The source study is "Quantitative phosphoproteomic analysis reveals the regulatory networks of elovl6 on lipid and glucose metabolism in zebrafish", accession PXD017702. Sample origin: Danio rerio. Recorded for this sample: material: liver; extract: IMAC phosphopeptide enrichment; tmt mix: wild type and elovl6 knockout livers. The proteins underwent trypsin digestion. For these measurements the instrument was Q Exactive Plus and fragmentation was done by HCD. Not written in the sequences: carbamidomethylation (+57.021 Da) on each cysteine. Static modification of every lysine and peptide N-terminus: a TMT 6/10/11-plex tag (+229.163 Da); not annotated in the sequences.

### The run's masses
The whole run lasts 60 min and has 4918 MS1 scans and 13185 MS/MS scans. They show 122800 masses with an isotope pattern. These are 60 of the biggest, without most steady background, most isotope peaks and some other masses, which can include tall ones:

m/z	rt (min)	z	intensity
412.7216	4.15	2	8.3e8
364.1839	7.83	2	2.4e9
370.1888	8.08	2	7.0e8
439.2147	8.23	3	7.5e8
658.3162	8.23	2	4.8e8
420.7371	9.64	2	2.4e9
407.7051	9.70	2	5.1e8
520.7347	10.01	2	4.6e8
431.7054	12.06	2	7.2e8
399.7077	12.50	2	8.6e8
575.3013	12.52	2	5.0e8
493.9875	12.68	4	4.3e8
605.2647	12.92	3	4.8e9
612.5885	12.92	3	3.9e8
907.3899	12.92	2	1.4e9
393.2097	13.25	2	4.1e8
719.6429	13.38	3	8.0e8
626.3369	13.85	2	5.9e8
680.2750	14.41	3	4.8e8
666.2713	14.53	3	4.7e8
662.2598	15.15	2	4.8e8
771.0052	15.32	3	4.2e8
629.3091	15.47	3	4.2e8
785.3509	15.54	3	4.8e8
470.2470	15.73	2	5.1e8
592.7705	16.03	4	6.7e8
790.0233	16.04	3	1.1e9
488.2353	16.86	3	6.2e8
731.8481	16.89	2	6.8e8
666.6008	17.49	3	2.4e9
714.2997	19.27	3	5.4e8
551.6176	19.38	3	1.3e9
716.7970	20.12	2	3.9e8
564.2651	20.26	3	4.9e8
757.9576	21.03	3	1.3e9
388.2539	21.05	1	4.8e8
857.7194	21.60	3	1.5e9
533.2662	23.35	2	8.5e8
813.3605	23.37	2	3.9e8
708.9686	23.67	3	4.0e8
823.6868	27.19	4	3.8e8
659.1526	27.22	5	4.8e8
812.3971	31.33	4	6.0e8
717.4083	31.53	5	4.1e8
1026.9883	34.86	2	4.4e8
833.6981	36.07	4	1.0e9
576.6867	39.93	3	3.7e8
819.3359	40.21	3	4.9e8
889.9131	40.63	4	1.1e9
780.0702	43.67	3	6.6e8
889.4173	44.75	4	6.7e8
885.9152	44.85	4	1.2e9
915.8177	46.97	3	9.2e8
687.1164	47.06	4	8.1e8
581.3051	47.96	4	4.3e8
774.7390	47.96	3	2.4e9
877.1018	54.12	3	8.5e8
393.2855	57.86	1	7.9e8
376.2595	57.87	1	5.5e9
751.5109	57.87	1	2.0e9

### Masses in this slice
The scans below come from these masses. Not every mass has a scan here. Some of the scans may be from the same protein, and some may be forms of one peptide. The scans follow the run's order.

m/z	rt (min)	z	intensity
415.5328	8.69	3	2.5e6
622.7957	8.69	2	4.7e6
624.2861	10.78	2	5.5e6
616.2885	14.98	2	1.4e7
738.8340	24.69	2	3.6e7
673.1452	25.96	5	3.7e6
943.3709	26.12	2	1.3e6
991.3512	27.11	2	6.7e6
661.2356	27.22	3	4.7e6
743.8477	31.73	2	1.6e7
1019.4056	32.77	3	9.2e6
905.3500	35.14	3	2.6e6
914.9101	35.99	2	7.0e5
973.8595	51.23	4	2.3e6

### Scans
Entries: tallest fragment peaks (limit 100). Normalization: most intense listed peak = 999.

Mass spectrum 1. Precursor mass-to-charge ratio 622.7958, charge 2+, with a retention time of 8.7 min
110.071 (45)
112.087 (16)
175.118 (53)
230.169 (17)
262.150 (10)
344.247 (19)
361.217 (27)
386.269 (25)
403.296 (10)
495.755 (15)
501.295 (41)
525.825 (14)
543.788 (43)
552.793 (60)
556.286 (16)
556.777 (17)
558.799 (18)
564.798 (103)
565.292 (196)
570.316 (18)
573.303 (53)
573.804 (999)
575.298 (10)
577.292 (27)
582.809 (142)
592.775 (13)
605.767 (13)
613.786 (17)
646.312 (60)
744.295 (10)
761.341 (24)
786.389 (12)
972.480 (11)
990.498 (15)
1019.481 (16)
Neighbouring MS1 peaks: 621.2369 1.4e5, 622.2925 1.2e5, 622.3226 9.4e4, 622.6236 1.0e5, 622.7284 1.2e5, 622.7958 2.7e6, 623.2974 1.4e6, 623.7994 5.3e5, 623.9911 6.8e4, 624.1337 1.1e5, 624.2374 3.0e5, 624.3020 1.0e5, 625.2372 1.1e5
Likeliest peptide: RDS[Phospho]SEVSR
Confidence: probable, 95%
Peak assignments: 175.118 y1; 262.150 y2; 361.217 y3; 577.292 y5; 744.295 y6; 386.269 b1; 501.295 b2; 646.312 y6-H3PO4; 761.341 y7-H3PO4; 570.316 b3-H3PO4; 786.389 b5-H3PO4; 573.804 precursor-H3PO4++; 613.786 precursor-H2O++; 112.087 immonium R-NH3; 230.169 whole tag

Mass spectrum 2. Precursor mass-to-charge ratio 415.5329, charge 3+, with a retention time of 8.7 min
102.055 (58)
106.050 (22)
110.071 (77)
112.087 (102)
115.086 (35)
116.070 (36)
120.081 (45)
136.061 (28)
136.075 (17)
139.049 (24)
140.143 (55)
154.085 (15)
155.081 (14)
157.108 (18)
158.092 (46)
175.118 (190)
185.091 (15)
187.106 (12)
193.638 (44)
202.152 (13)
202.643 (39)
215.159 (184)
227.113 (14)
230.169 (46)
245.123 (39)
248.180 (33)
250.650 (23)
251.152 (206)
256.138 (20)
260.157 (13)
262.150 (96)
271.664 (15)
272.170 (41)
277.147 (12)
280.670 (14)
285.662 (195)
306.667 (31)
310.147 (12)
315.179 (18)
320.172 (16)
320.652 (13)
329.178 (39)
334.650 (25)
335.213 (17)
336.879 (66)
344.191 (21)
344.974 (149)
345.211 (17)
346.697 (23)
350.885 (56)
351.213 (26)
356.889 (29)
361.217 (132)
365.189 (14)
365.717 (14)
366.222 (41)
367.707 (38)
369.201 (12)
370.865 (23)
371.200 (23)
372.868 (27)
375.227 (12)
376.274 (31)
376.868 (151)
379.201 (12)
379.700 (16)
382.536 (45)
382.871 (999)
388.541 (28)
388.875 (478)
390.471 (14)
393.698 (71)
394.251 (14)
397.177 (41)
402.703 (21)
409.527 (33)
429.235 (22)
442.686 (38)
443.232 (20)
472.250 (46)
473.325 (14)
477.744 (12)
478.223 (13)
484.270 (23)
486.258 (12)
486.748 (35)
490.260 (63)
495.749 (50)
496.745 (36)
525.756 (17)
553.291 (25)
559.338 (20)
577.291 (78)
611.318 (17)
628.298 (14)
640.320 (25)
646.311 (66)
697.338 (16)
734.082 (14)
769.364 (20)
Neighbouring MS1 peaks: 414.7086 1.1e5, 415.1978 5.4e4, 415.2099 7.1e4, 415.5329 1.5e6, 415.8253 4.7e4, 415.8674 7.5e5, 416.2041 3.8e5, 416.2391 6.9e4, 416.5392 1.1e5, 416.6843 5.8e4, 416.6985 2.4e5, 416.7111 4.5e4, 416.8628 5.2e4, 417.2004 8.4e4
Same neutral mass as scan 1, in a different charge state and at about the same time. Recurring here: scan 1's y1, y2, y3 and y5.
Likeliest peptide: RDS[Phospho]SEVSR
Confidence: confident, 99%
Peak assignments: 175.118 y1; 262.150 y2; 361.217 y3; 490.260 y4; 577.291 y5; 193.638 b1++; 251.152 b2++; 334.650 b3++; 442.686 b5++; 157.108 y1-H2O; 158.092 y1-NH3; 245.123 y2-NH3; 344.191 y3-NH3; 472.250 y4-H2O; 646.311 y6-H3PO4; 484.270 b2-NH3; 285.662 b3-H3PO4++; 329.178 b4-H3PO4++; 393.698 b5-H3PO4++; 443.232 b6-H3PO4++; 486.748 b7-H3PO4++; 382.871 precursor-H3PO4+++; 409.527 precursor-H2O+++; 187.106 int VS; 102.055 immonium E; 112.087 immonium R-NH3; 230.169 whole tag

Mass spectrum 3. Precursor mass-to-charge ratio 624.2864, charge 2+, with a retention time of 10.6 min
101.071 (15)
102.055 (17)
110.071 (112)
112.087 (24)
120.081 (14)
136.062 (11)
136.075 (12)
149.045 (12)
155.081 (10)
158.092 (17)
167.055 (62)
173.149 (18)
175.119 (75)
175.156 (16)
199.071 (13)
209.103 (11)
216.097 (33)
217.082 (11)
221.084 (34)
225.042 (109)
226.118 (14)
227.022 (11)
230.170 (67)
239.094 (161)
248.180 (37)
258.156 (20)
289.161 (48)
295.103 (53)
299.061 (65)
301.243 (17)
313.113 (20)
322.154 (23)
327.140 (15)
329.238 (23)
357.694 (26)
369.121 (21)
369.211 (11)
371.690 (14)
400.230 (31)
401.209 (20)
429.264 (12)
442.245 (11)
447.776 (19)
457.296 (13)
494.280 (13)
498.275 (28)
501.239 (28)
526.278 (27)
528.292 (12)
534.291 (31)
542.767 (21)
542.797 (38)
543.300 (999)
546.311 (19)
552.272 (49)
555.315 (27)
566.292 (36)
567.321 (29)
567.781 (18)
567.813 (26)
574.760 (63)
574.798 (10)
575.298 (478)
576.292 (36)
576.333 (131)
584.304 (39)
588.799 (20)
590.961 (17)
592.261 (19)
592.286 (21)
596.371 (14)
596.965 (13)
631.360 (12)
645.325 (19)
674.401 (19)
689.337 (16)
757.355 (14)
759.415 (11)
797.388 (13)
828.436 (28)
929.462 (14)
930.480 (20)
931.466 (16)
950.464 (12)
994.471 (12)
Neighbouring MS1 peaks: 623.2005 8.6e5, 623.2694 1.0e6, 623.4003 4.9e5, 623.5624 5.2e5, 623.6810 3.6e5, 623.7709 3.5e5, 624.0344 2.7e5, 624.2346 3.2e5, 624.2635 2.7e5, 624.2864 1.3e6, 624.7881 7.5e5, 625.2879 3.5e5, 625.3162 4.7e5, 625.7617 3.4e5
Likeliest peptide: VQSSQS[Phospho]M[Oxidation]R
Confidence: probable, 95%
Peak assignments: 175.119 y1; 322.154 y2; 329.238 b1; 457.296 b2; 631.360 b4; 759.415 b5; 158.092 y1-NH3; 258.156 y2-CH4SO; 828.436 b6-H3PO4; 301.243 a1; 575.298 precursor-H3PO4++; 592.286 precursor-CH4SO++; 101.071 immonium Q; 112.087 immonium R-NH3; 230.170 whole tag

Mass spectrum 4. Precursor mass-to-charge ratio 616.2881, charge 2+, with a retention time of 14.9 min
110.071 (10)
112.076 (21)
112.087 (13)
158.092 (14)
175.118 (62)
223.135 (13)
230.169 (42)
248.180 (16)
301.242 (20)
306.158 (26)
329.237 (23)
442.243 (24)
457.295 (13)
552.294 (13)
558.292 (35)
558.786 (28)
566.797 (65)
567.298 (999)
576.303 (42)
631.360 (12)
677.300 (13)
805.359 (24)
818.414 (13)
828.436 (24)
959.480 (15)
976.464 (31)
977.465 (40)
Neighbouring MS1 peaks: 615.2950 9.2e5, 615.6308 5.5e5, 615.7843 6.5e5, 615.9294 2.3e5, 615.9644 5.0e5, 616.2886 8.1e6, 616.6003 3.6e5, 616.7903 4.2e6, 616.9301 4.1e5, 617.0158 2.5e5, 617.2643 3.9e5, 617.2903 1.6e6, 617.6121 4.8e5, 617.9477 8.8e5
Against scan 3, the neutral mass is about 16.00 Da lighter. The peaks in common include scan 3's b1, b2, b4 and y1. Shifted by that mass: that scan's y2 to 306.158.
Likeliest peptide: VQSSQS[Phospho]MR
Confidence: probable, 90%
Peak assignments: 175.118 y1; 306.158 y2; 329.237 b1; 457.295 b2; 631.360 b4; 158.092 y1-NH3; 677.300 y6-H3PO4; 805.359 y7-H3PO4; 828.436 b6-H3PO4; 959.480 b7-H3PO4; 301.242 a1; 567.298 precursor-H3PO4++; 112.087 immonium R-NH3; 230.169 whole tag

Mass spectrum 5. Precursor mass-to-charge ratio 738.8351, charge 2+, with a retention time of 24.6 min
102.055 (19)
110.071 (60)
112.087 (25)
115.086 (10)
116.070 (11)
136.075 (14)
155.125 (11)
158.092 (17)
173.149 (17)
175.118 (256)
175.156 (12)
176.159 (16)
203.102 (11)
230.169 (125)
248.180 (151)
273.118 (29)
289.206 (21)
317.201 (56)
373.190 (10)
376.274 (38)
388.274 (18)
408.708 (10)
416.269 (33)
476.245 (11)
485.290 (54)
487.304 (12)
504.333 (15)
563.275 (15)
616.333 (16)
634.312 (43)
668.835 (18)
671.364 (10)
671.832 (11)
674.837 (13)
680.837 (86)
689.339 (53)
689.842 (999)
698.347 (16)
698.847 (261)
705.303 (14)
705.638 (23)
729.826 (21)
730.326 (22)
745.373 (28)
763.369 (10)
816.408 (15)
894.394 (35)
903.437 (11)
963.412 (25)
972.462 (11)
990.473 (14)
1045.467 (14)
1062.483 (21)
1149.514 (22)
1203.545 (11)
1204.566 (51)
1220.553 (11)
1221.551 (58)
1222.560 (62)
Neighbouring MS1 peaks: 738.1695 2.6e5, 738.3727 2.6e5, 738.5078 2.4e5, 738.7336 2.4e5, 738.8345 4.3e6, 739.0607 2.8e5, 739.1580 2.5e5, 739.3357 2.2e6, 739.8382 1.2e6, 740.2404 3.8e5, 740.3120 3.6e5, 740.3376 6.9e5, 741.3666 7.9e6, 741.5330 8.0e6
Likeliest peptide: SVS[Phospho]MEASSVDR
Confidence: confident, 99%
Peak assignments: 175.118 y1; 476.245 y4; 563.275 y5; 634.312 y6; 894.394 y8; 317.201 b1; 416.269 b2; 158.092 y1-NH3; 273.118 y2-NH3; 963.412 y9-H3PO4; 1062.483 y10-H3PO4; 485.290 b3-H3PO4; 616.333 b4-H3PO4; 745.373 b5-H3PO4; 816.408 b6-H3PO4; 903.437 b7-H3PO4; 990.473 b8-H3PO4; 1204.566 b10-H3PO4; 289.206 a1; 388.274 a2; 689.842 precursor-H3PO4++; 729.826 precursor-H2O++; 102.055 immonium E; 112.087 immonium R-NH3; 230.169 whole tag; 730.326 precursor-H2O++ 13C

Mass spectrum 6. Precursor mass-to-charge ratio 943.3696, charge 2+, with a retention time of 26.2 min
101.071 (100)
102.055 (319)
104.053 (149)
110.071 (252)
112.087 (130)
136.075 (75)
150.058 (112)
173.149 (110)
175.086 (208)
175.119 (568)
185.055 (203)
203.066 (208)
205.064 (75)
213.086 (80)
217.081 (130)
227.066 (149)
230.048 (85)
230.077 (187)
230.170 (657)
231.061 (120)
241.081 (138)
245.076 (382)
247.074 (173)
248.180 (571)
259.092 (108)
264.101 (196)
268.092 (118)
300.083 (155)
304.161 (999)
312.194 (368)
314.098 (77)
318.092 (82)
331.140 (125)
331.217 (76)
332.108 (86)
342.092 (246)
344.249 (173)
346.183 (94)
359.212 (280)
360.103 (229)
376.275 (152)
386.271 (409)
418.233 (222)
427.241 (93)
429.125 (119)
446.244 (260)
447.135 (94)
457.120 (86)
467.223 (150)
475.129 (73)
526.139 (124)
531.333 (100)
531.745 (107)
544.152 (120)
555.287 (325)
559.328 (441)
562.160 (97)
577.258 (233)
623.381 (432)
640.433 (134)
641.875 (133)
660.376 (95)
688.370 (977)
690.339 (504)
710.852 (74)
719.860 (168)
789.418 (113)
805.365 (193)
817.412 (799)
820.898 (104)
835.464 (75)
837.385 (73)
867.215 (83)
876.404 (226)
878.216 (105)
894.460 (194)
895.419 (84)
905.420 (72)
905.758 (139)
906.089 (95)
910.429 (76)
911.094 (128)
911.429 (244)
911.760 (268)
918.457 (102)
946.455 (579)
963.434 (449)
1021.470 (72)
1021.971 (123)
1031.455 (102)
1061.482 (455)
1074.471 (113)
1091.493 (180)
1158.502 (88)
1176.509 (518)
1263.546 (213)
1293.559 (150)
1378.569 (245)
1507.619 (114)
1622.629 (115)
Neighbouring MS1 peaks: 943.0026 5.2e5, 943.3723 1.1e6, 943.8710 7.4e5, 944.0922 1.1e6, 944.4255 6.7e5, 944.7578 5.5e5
Likeliest peptide: ESLEEEDDSDEDNM
Confidence: confident, 99%
Peak assignments: 150.058 y1; 264.101 y2; 359.212 b1; 446.244 b2; 559.328 b3; 688.370 b4; 817.412 b5; 946.455 b6; 1061.482 b7; 1176.509 b8; 1263.546 b9; 1378.569 b10; 1507.619 b11; 1622.629 b12; 247.074 y2-NH3; 1158.502 b8-H2O; 331.217 a1; 531.333 a3; 660.376 a4; 789.418 a5; 918.457 a6; 300.083 int DDS-H2O; 314.098 int SDE-H2O; 318.092 int DDS; 332.108 int SDE; 342.092 int EDD-H2O; 360.103 int EDD; 447.135 int EDDS; 102.055 immonium E; 104.053 immonium M; 230.170 whole tag

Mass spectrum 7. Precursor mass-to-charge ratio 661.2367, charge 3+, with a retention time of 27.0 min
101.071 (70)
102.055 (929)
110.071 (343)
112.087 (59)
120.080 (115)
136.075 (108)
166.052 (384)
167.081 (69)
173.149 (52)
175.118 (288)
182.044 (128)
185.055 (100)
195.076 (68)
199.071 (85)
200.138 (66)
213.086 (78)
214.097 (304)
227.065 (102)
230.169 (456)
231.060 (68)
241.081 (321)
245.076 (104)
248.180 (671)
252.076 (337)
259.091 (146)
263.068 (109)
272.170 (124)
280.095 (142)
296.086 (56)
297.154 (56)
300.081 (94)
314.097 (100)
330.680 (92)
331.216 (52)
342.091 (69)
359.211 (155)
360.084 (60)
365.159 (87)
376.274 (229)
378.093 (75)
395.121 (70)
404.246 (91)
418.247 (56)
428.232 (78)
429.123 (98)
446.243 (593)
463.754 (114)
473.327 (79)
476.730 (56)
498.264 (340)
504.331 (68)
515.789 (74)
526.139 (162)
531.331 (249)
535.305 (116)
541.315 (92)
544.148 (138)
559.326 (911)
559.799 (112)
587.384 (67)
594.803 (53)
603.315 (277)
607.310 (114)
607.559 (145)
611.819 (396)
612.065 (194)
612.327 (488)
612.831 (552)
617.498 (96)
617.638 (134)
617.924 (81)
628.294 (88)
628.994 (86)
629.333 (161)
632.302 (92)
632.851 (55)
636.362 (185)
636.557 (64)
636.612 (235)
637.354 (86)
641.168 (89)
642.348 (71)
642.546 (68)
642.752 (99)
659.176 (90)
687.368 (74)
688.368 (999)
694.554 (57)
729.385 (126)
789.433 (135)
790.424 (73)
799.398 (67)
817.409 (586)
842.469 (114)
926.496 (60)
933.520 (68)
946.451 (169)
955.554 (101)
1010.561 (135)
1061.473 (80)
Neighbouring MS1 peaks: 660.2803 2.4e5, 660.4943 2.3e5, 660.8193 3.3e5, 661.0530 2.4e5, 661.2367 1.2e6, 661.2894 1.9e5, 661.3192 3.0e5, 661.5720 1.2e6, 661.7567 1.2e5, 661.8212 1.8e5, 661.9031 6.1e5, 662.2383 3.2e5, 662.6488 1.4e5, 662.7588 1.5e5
Compared with scan 6, the neutral mass is about 95.96 Da heavier. The peaks in common include scan 6's b1, b2, b3, b4, b5, b6 and b7.
Likeliest peptide: ESLEEEDDS[Phospho]DEDNM[Oxidation]
Confidence: confident, 99%
Peak assignments: 166.052 y1; 280.095 y2; 395.121 y3; 359.211 b1; 446.243 b2; 559.326 b3; 688.368 b4; 817.409 b5; 946.451 b6; 1061.473 b7; 263.068 y2-NH3; 378.093 y3-NH3; 428.232 b2-H2O; 541.315 b3-H2O; 799.398 b5-H2O; 331.216 a1; 418.247 a2; 531.331 a3; 102.055 immonium E; 230.169 whole tag

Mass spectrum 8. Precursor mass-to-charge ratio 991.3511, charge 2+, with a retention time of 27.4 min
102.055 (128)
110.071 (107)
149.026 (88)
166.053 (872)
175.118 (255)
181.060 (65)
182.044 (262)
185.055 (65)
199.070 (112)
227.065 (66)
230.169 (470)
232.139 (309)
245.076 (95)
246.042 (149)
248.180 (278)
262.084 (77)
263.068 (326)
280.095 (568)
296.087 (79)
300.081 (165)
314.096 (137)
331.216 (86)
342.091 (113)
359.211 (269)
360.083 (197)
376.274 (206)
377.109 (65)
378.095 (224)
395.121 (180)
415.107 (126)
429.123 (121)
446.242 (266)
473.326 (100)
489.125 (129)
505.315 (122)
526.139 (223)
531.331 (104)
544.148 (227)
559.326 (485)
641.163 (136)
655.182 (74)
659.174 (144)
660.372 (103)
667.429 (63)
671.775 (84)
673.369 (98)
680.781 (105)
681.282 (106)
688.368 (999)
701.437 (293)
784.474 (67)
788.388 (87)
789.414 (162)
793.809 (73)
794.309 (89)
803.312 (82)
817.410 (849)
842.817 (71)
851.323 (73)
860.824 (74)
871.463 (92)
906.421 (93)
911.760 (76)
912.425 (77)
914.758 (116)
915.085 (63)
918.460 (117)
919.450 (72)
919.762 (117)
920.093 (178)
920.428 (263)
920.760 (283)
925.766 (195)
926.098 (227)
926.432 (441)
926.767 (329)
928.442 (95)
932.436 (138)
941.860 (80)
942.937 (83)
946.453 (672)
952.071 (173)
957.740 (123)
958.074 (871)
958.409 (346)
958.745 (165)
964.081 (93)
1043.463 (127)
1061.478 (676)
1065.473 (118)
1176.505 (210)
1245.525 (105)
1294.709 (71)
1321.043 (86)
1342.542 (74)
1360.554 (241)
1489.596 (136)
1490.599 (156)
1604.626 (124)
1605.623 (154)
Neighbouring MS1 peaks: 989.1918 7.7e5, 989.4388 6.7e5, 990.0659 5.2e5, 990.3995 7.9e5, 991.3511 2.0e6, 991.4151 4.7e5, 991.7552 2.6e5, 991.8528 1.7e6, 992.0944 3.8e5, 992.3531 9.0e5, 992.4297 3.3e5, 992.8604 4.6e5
The same neutral mass as scan 7, at another charge and at about the same time. Shared peaks include scan 7's b3, b4, b5, b6, b7, y1, y2 and y3.
Likeliest peptide: ESLEEEDDS[Phospho]DEDNM[Oxidation]
Confidence: confident, 99%
Peak assignments: 166.053 y1; 280.095 y2; 395.121 y3; 359.211 b1; 446.242 b2; 559.326 b3; 688.368 b4; 817.410 b5; 946.453 b6; 1061.478 b7; 1176.505 b8; 262.084 y2-H2O; 263.068 y2-NH3; 377.109 y3-H2O; 378.095 y3-NH3; 928.442 b6-H2O; 1043.463 b7-H2O; 1245.525 b9-H3PO4; 1360.554 b10-H3PO4; 1489.596 b11-H3PO4; 1604.626 b12-H3PO4; 331.216 a1; 531.331 a3; 660.372 a4; 789.414 a5; 918.460 a6; 102.055 immonium E; 230.169 whole tag; 1490.599 b11-H3PO4 13C; 1605.623 b12-H3PO4 13C

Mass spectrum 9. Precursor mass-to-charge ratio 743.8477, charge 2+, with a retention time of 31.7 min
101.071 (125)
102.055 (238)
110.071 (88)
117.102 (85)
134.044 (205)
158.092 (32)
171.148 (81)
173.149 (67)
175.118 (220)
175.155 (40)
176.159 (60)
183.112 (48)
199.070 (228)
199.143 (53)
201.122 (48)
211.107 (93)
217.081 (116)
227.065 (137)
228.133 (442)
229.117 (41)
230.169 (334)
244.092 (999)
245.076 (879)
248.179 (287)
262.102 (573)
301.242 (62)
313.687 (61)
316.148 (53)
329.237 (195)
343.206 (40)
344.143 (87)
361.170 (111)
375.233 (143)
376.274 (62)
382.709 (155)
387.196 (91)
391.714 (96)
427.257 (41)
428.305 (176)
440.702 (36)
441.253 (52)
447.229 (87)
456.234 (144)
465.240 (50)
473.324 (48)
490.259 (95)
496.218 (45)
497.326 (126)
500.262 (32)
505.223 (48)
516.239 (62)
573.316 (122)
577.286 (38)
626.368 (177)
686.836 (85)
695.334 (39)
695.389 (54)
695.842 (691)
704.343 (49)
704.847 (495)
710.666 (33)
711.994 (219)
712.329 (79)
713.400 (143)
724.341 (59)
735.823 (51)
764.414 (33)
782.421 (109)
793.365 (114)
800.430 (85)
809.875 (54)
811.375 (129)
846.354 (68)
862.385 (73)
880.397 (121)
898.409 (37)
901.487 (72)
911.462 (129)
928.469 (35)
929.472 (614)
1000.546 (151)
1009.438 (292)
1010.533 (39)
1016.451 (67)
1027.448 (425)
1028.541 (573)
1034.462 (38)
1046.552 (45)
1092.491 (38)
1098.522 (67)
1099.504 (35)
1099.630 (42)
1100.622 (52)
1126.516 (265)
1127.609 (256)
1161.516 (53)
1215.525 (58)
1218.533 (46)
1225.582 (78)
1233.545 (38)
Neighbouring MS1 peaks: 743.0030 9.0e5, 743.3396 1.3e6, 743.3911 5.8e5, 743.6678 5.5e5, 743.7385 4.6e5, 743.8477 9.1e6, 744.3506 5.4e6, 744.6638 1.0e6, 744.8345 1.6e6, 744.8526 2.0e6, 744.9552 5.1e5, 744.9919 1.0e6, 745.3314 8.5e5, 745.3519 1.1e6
Likeliest peptide: VVS[Phospho]ESSEVVQD
Confidence: confident, 99%
Peak assignments: 134.044 y1; 262.102 y2; 361.170 y3; 329.237 b1; 428.305 b2; 724.341 b4; 811.375 b5; 898.409 b6; 1027.448 b7; 1126.516 b8; 1225.582 b9; 244.092 y2-H2O; 245.076 y2-NH3; 344.143 y3-NH3; 497.326 b3-H3PO4; 577.286 b3-H2O; 626.368 b4-H3PO4; 713.400 b5-H3PO4; 793.365 b5-H2O; 800.430 b6-H3PO4; 880.397 b6-H2O; 929.472 b7-H3PO4; 1009.438 b7-H2O; 1028.541 b8-H3PO4; 1127.609 b9-H3PO4; 301.242 a1; 1098.522 a8; 171.148 int VV-CO; 199.070 int ES-H2O; 199.143 int VV; 201.122 int EV-CO; 211.107 int EV-H2O; 217.081 int ES; 228.133 int VQ; 229.117 int EV; 316.148 int SEV; 101.071 immonium Q; 102.055 immonium E; 230.169 whole tag

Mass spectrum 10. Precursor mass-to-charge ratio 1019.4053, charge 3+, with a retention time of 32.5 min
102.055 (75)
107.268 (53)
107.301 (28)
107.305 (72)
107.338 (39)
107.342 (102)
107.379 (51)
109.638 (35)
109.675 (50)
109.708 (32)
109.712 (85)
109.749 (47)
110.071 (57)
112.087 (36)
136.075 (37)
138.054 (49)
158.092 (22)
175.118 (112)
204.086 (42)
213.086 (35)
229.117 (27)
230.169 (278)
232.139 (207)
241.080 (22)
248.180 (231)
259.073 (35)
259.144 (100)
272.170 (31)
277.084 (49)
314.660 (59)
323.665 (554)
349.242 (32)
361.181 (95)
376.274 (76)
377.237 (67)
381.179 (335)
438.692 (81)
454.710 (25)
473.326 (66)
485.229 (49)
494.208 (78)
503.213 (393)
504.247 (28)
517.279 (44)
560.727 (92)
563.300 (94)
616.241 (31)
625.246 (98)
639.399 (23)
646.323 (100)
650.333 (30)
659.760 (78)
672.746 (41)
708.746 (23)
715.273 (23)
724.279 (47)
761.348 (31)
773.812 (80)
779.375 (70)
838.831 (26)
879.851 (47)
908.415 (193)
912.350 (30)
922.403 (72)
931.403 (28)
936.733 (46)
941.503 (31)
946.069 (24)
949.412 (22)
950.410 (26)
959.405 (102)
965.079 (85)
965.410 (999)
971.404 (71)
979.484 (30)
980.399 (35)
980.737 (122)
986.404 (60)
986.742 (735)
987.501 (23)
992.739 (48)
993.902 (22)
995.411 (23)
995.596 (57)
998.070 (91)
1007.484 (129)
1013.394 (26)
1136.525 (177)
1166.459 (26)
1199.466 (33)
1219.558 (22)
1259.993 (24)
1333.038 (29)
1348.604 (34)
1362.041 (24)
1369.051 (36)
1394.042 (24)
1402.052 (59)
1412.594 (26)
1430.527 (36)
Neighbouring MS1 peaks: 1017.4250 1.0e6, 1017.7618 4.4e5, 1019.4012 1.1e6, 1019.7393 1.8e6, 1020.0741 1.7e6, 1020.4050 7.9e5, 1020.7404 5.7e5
Likeliest peptide: FGESEEVEM[Oxidation]EVES[Phospho]EDEDDEREGR
Confidence: confident, 99%
Peak assignments: 175.118 y1; 232.139 y2; 361.181 y3; 517.279 y4; 259.144 y4++; 646.323 y5; 323.665 y5++; 761.348 y6; 381.179 y6++; 438.692 y7++; 503.213 y8++; 560.727 y9++; 625.246 y10++; 708.746 y11++; 377.237 b1; 563.300 b3; 650.333 b4; 779.375 b5; 908.415 b6; 1007.484 b7; 1136.525 b8; 1412.594 b10; 158.092 y1-NH3; 314.660 y5-H2O++; 494.208 y8-H2O++; 616.241 y10-H2O++; 659.760 y11-H3PO4++; 724.279 y12-H3PO4++; 773.812 y13-H3PO4++; 1219.558 b9-CH4SO; 1348.604 b10-CH4SO; 349.242 a1; 979.484 a7; 986.742 precursor-H3PO4+++; 998.070 precursor-CH4SO+++; 1013.394 precursor-H2O+++; 229.117 int EV; 259.073 int EM[Oxidation]-H2O; 277.084 int EM[Oxidation]; 102.055 immonium E; 112.087 immonium R-NH3; 230.169 whole tag

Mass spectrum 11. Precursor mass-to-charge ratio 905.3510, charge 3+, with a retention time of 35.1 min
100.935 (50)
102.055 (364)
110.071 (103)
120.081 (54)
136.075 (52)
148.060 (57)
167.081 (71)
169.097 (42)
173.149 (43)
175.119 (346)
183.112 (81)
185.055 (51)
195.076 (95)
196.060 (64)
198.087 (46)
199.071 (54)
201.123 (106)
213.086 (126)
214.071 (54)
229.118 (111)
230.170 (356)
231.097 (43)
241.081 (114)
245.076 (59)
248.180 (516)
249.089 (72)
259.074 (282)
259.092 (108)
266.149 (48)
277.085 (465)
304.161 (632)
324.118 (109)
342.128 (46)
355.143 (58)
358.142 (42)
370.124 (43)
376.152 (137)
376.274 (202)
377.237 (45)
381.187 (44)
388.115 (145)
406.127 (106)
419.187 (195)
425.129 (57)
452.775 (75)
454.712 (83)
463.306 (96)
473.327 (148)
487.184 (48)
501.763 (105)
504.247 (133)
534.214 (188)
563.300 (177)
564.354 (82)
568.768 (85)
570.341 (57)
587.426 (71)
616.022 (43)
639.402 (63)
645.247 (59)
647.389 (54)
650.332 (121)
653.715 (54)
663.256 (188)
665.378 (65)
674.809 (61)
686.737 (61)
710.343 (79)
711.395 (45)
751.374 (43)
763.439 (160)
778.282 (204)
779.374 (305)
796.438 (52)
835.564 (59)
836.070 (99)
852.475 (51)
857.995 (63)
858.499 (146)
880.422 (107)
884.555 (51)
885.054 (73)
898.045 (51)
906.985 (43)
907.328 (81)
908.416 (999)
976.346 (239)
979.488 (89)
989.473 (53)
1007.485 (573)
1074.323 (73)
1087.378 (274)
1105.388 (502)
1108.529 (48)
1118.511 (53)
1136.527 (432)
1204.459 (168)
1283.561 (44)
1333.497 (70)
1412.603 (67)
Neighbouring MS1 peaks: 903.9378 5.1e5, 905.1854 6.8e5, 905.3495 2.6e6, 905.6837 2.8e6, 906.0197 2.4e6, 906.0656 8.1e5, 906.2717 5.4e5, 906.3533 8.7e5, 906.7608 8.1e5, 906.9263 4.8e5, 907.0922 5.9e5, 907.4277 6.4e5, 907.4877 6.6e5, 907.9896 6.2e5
Compared with scan 10, this peptide measures about 342.16 Da lighter. The peaks in common include that scan's b3, b4, b5, b6, b7, b8, b10 and y1. Moved by the same mass: that scan's y5 to 304.161 (y2 here), y6 to 419.187 (y3 here).
Likeliest peptide: FGESEEVEM[Oxidation]EVES[Phospho]EDEDDER
Confidence: confident, 99%
Peak assignments: 175.119 y1; 304.161 y2; 419.187 y3; 534.214 y4; 663.256 y5; 778.282 y6; 907.328 y7; 1074.323 y8; 377.237 b1; 563.300 b3; 650.332 b4; 779.374 b5; 908.416 b6; 1007.485 b7; 1136.527 b8; 1283.561 b9; 1412.603 b10; 645.247 y5-H2O; 976.346 y8-H3PO4; 1105.388 y9-H3PO4; 1204.459 y10-H3PO4; 1333.497 y11-H3PO4; 989.473 b7-H2O; 1118.511 b8-H2O; 880.422 a6; 979.488 a7; 1108.529 a8; 201.123 int EV-CO; 229.118 int EV; 231.097 int EE-CO; 241.081 int EE-H2O; 245.076 int ED; 249.089 int EM[Oxidation]-CO; 259.074 int EM[Oxidation]-H2O; 259.092 int EE; 277.085 int EM[Oxidation]; 358.142 int VEM[Oxidation]-H2O; 376.152 int VEM[Oxidation]; 388.115 int EM[Oxidation]E-H2O; 406.127 int EM[Oxidation]E; 102.055 immonium E; 120.081 immonium F; 230.170 whole tag

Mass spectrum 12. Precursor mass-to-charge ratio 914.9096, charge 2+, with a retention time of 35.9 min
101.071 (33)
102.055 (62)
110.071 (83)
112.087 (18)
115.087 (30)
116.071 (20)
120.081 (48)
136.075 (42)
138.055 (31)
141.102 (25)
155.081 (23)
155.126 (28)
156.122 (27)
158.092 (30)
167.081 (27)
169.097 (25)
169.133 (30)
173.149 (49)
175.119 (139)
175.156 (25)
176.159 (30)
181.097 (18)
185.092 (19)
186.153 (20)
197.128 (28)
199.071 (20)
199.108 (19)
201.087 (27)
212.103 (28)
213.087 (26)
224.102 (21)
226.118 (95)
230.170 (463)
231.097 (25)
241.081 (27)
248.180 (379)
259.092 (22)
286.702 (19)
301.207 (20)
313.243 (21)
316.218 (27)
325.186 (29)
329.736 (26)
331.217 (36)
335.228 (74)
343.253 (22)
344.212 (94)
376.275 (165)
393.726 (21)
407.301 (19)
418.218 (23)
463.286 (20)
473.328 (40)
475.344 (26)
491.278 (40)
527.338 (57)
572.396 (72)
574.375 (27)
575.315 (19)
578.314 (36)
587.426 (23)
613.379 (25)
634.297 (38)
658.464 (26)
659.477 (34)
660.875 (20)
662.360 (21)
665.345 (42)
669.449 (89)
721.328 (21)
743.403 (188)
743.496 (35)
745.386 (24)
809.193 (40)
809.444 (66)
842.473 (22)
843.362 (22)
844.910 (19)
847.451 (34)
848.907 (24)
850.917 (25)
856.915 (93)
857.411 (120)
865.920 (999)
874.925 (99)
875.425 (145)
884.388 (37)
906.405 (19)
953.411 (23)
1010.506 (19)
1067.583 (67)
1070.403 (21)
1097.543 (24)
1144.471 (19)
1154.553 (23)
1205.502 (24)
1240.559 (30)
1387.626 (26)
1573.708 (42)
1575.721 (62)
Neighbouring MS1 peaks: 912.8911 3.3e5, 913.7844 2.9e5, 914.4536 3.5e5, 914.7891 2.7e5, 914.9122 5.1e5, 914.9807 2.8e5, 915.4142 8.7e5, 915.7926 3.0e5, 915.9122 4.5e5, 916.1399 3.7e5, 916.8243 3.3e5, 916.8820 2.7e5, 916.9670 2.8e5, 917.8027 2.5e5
Likeliest peptide: NFSSLS[Phospho]YSGPSMSR
Confidence: confident, 98%
Peak assignments: 175.119 y1; 634.297 y6; 721.328 y7; 884.388 y8; 344.212 b1; 491.278 b2; 578.314 b3; 665.345 b4; 158.092 y1-NH3; 953.411 y9-H3PO4; 1240.559 y12-H3PO4; 1387.626 y13-H3PO4; 847.451 b6-H3PO4; 1010.506 b7-H3PO4; 1097.543 b8-H3PO4; 316.218 a1; 463.286 a2; 865.920 precursor-H3PO4++; 112.087 immonium R-NH3; 120.081 immonium F; 136.075 immonium Y; 230.170 whole tag

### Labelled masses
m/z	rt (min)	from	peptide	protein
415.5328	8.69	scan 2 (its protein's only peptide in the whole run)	RDS[Phospho]SEVSR	ints1 (rests on one peptide)
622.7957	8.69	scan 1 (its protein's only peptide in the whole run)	RDS[Phospho]SEVSR	ints1 (rests on one peptide)
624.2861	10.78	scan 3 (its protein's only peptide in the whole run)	VQSSQS[Phospho]M[Oxidation]R	rock2a (rests on one peptide)
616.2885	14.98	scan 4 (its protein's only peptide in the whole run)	VQSSQS[Phospho]MR	rock2a (rests on one peptide)
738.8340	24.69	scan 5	SVS[Phospho]MEASSVDR	bmp2k
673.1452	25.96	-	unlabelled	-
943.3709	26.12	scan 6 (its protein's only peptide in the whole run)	ESLEEEDDSDEDNM	psma3 (rests on one peptide)
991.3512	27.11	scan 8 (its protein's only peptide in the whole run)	ESLEEEDDS[Phospho]DEDNM[Oxidation]	psma3 (rests on one peptide)
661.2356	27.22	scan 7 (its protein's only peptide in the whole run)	ESLEEEDDS[Phospho]DEDNM[Oxidation]	psma3 (rests on one peptide)
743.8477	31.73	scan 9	VVS[Phospho]ESSEVVQD	krt8 (or a close relative)
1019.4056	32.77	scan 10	FGESEEVEM[Oxidation]EVES[Phospho]EDEDDEREGR	sf3a1
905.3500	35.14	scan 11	FGESEEVEM[Oxidation]EVES[Phospho]EDEDDER	sf3a1
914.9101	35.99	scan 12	NFSSLS[Phospho]YSGPSMSR	krt8 (or a close relative)
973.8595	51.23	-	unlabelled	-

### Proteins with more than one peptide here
- Scans 9 and 12: 2 peptides of Keratin, type II cytoskeletal 8 (krt8, Q6NWF6). These scans cover residues 23-36 and 510-520 of its 520 residues.
- Scans 10 and 11: 2 peptides of Splicing factor 3A subunit 1 isoform X1 (sf3a1, A0AC58G8E2). These scans cover residues 303-325 of its 780 residues.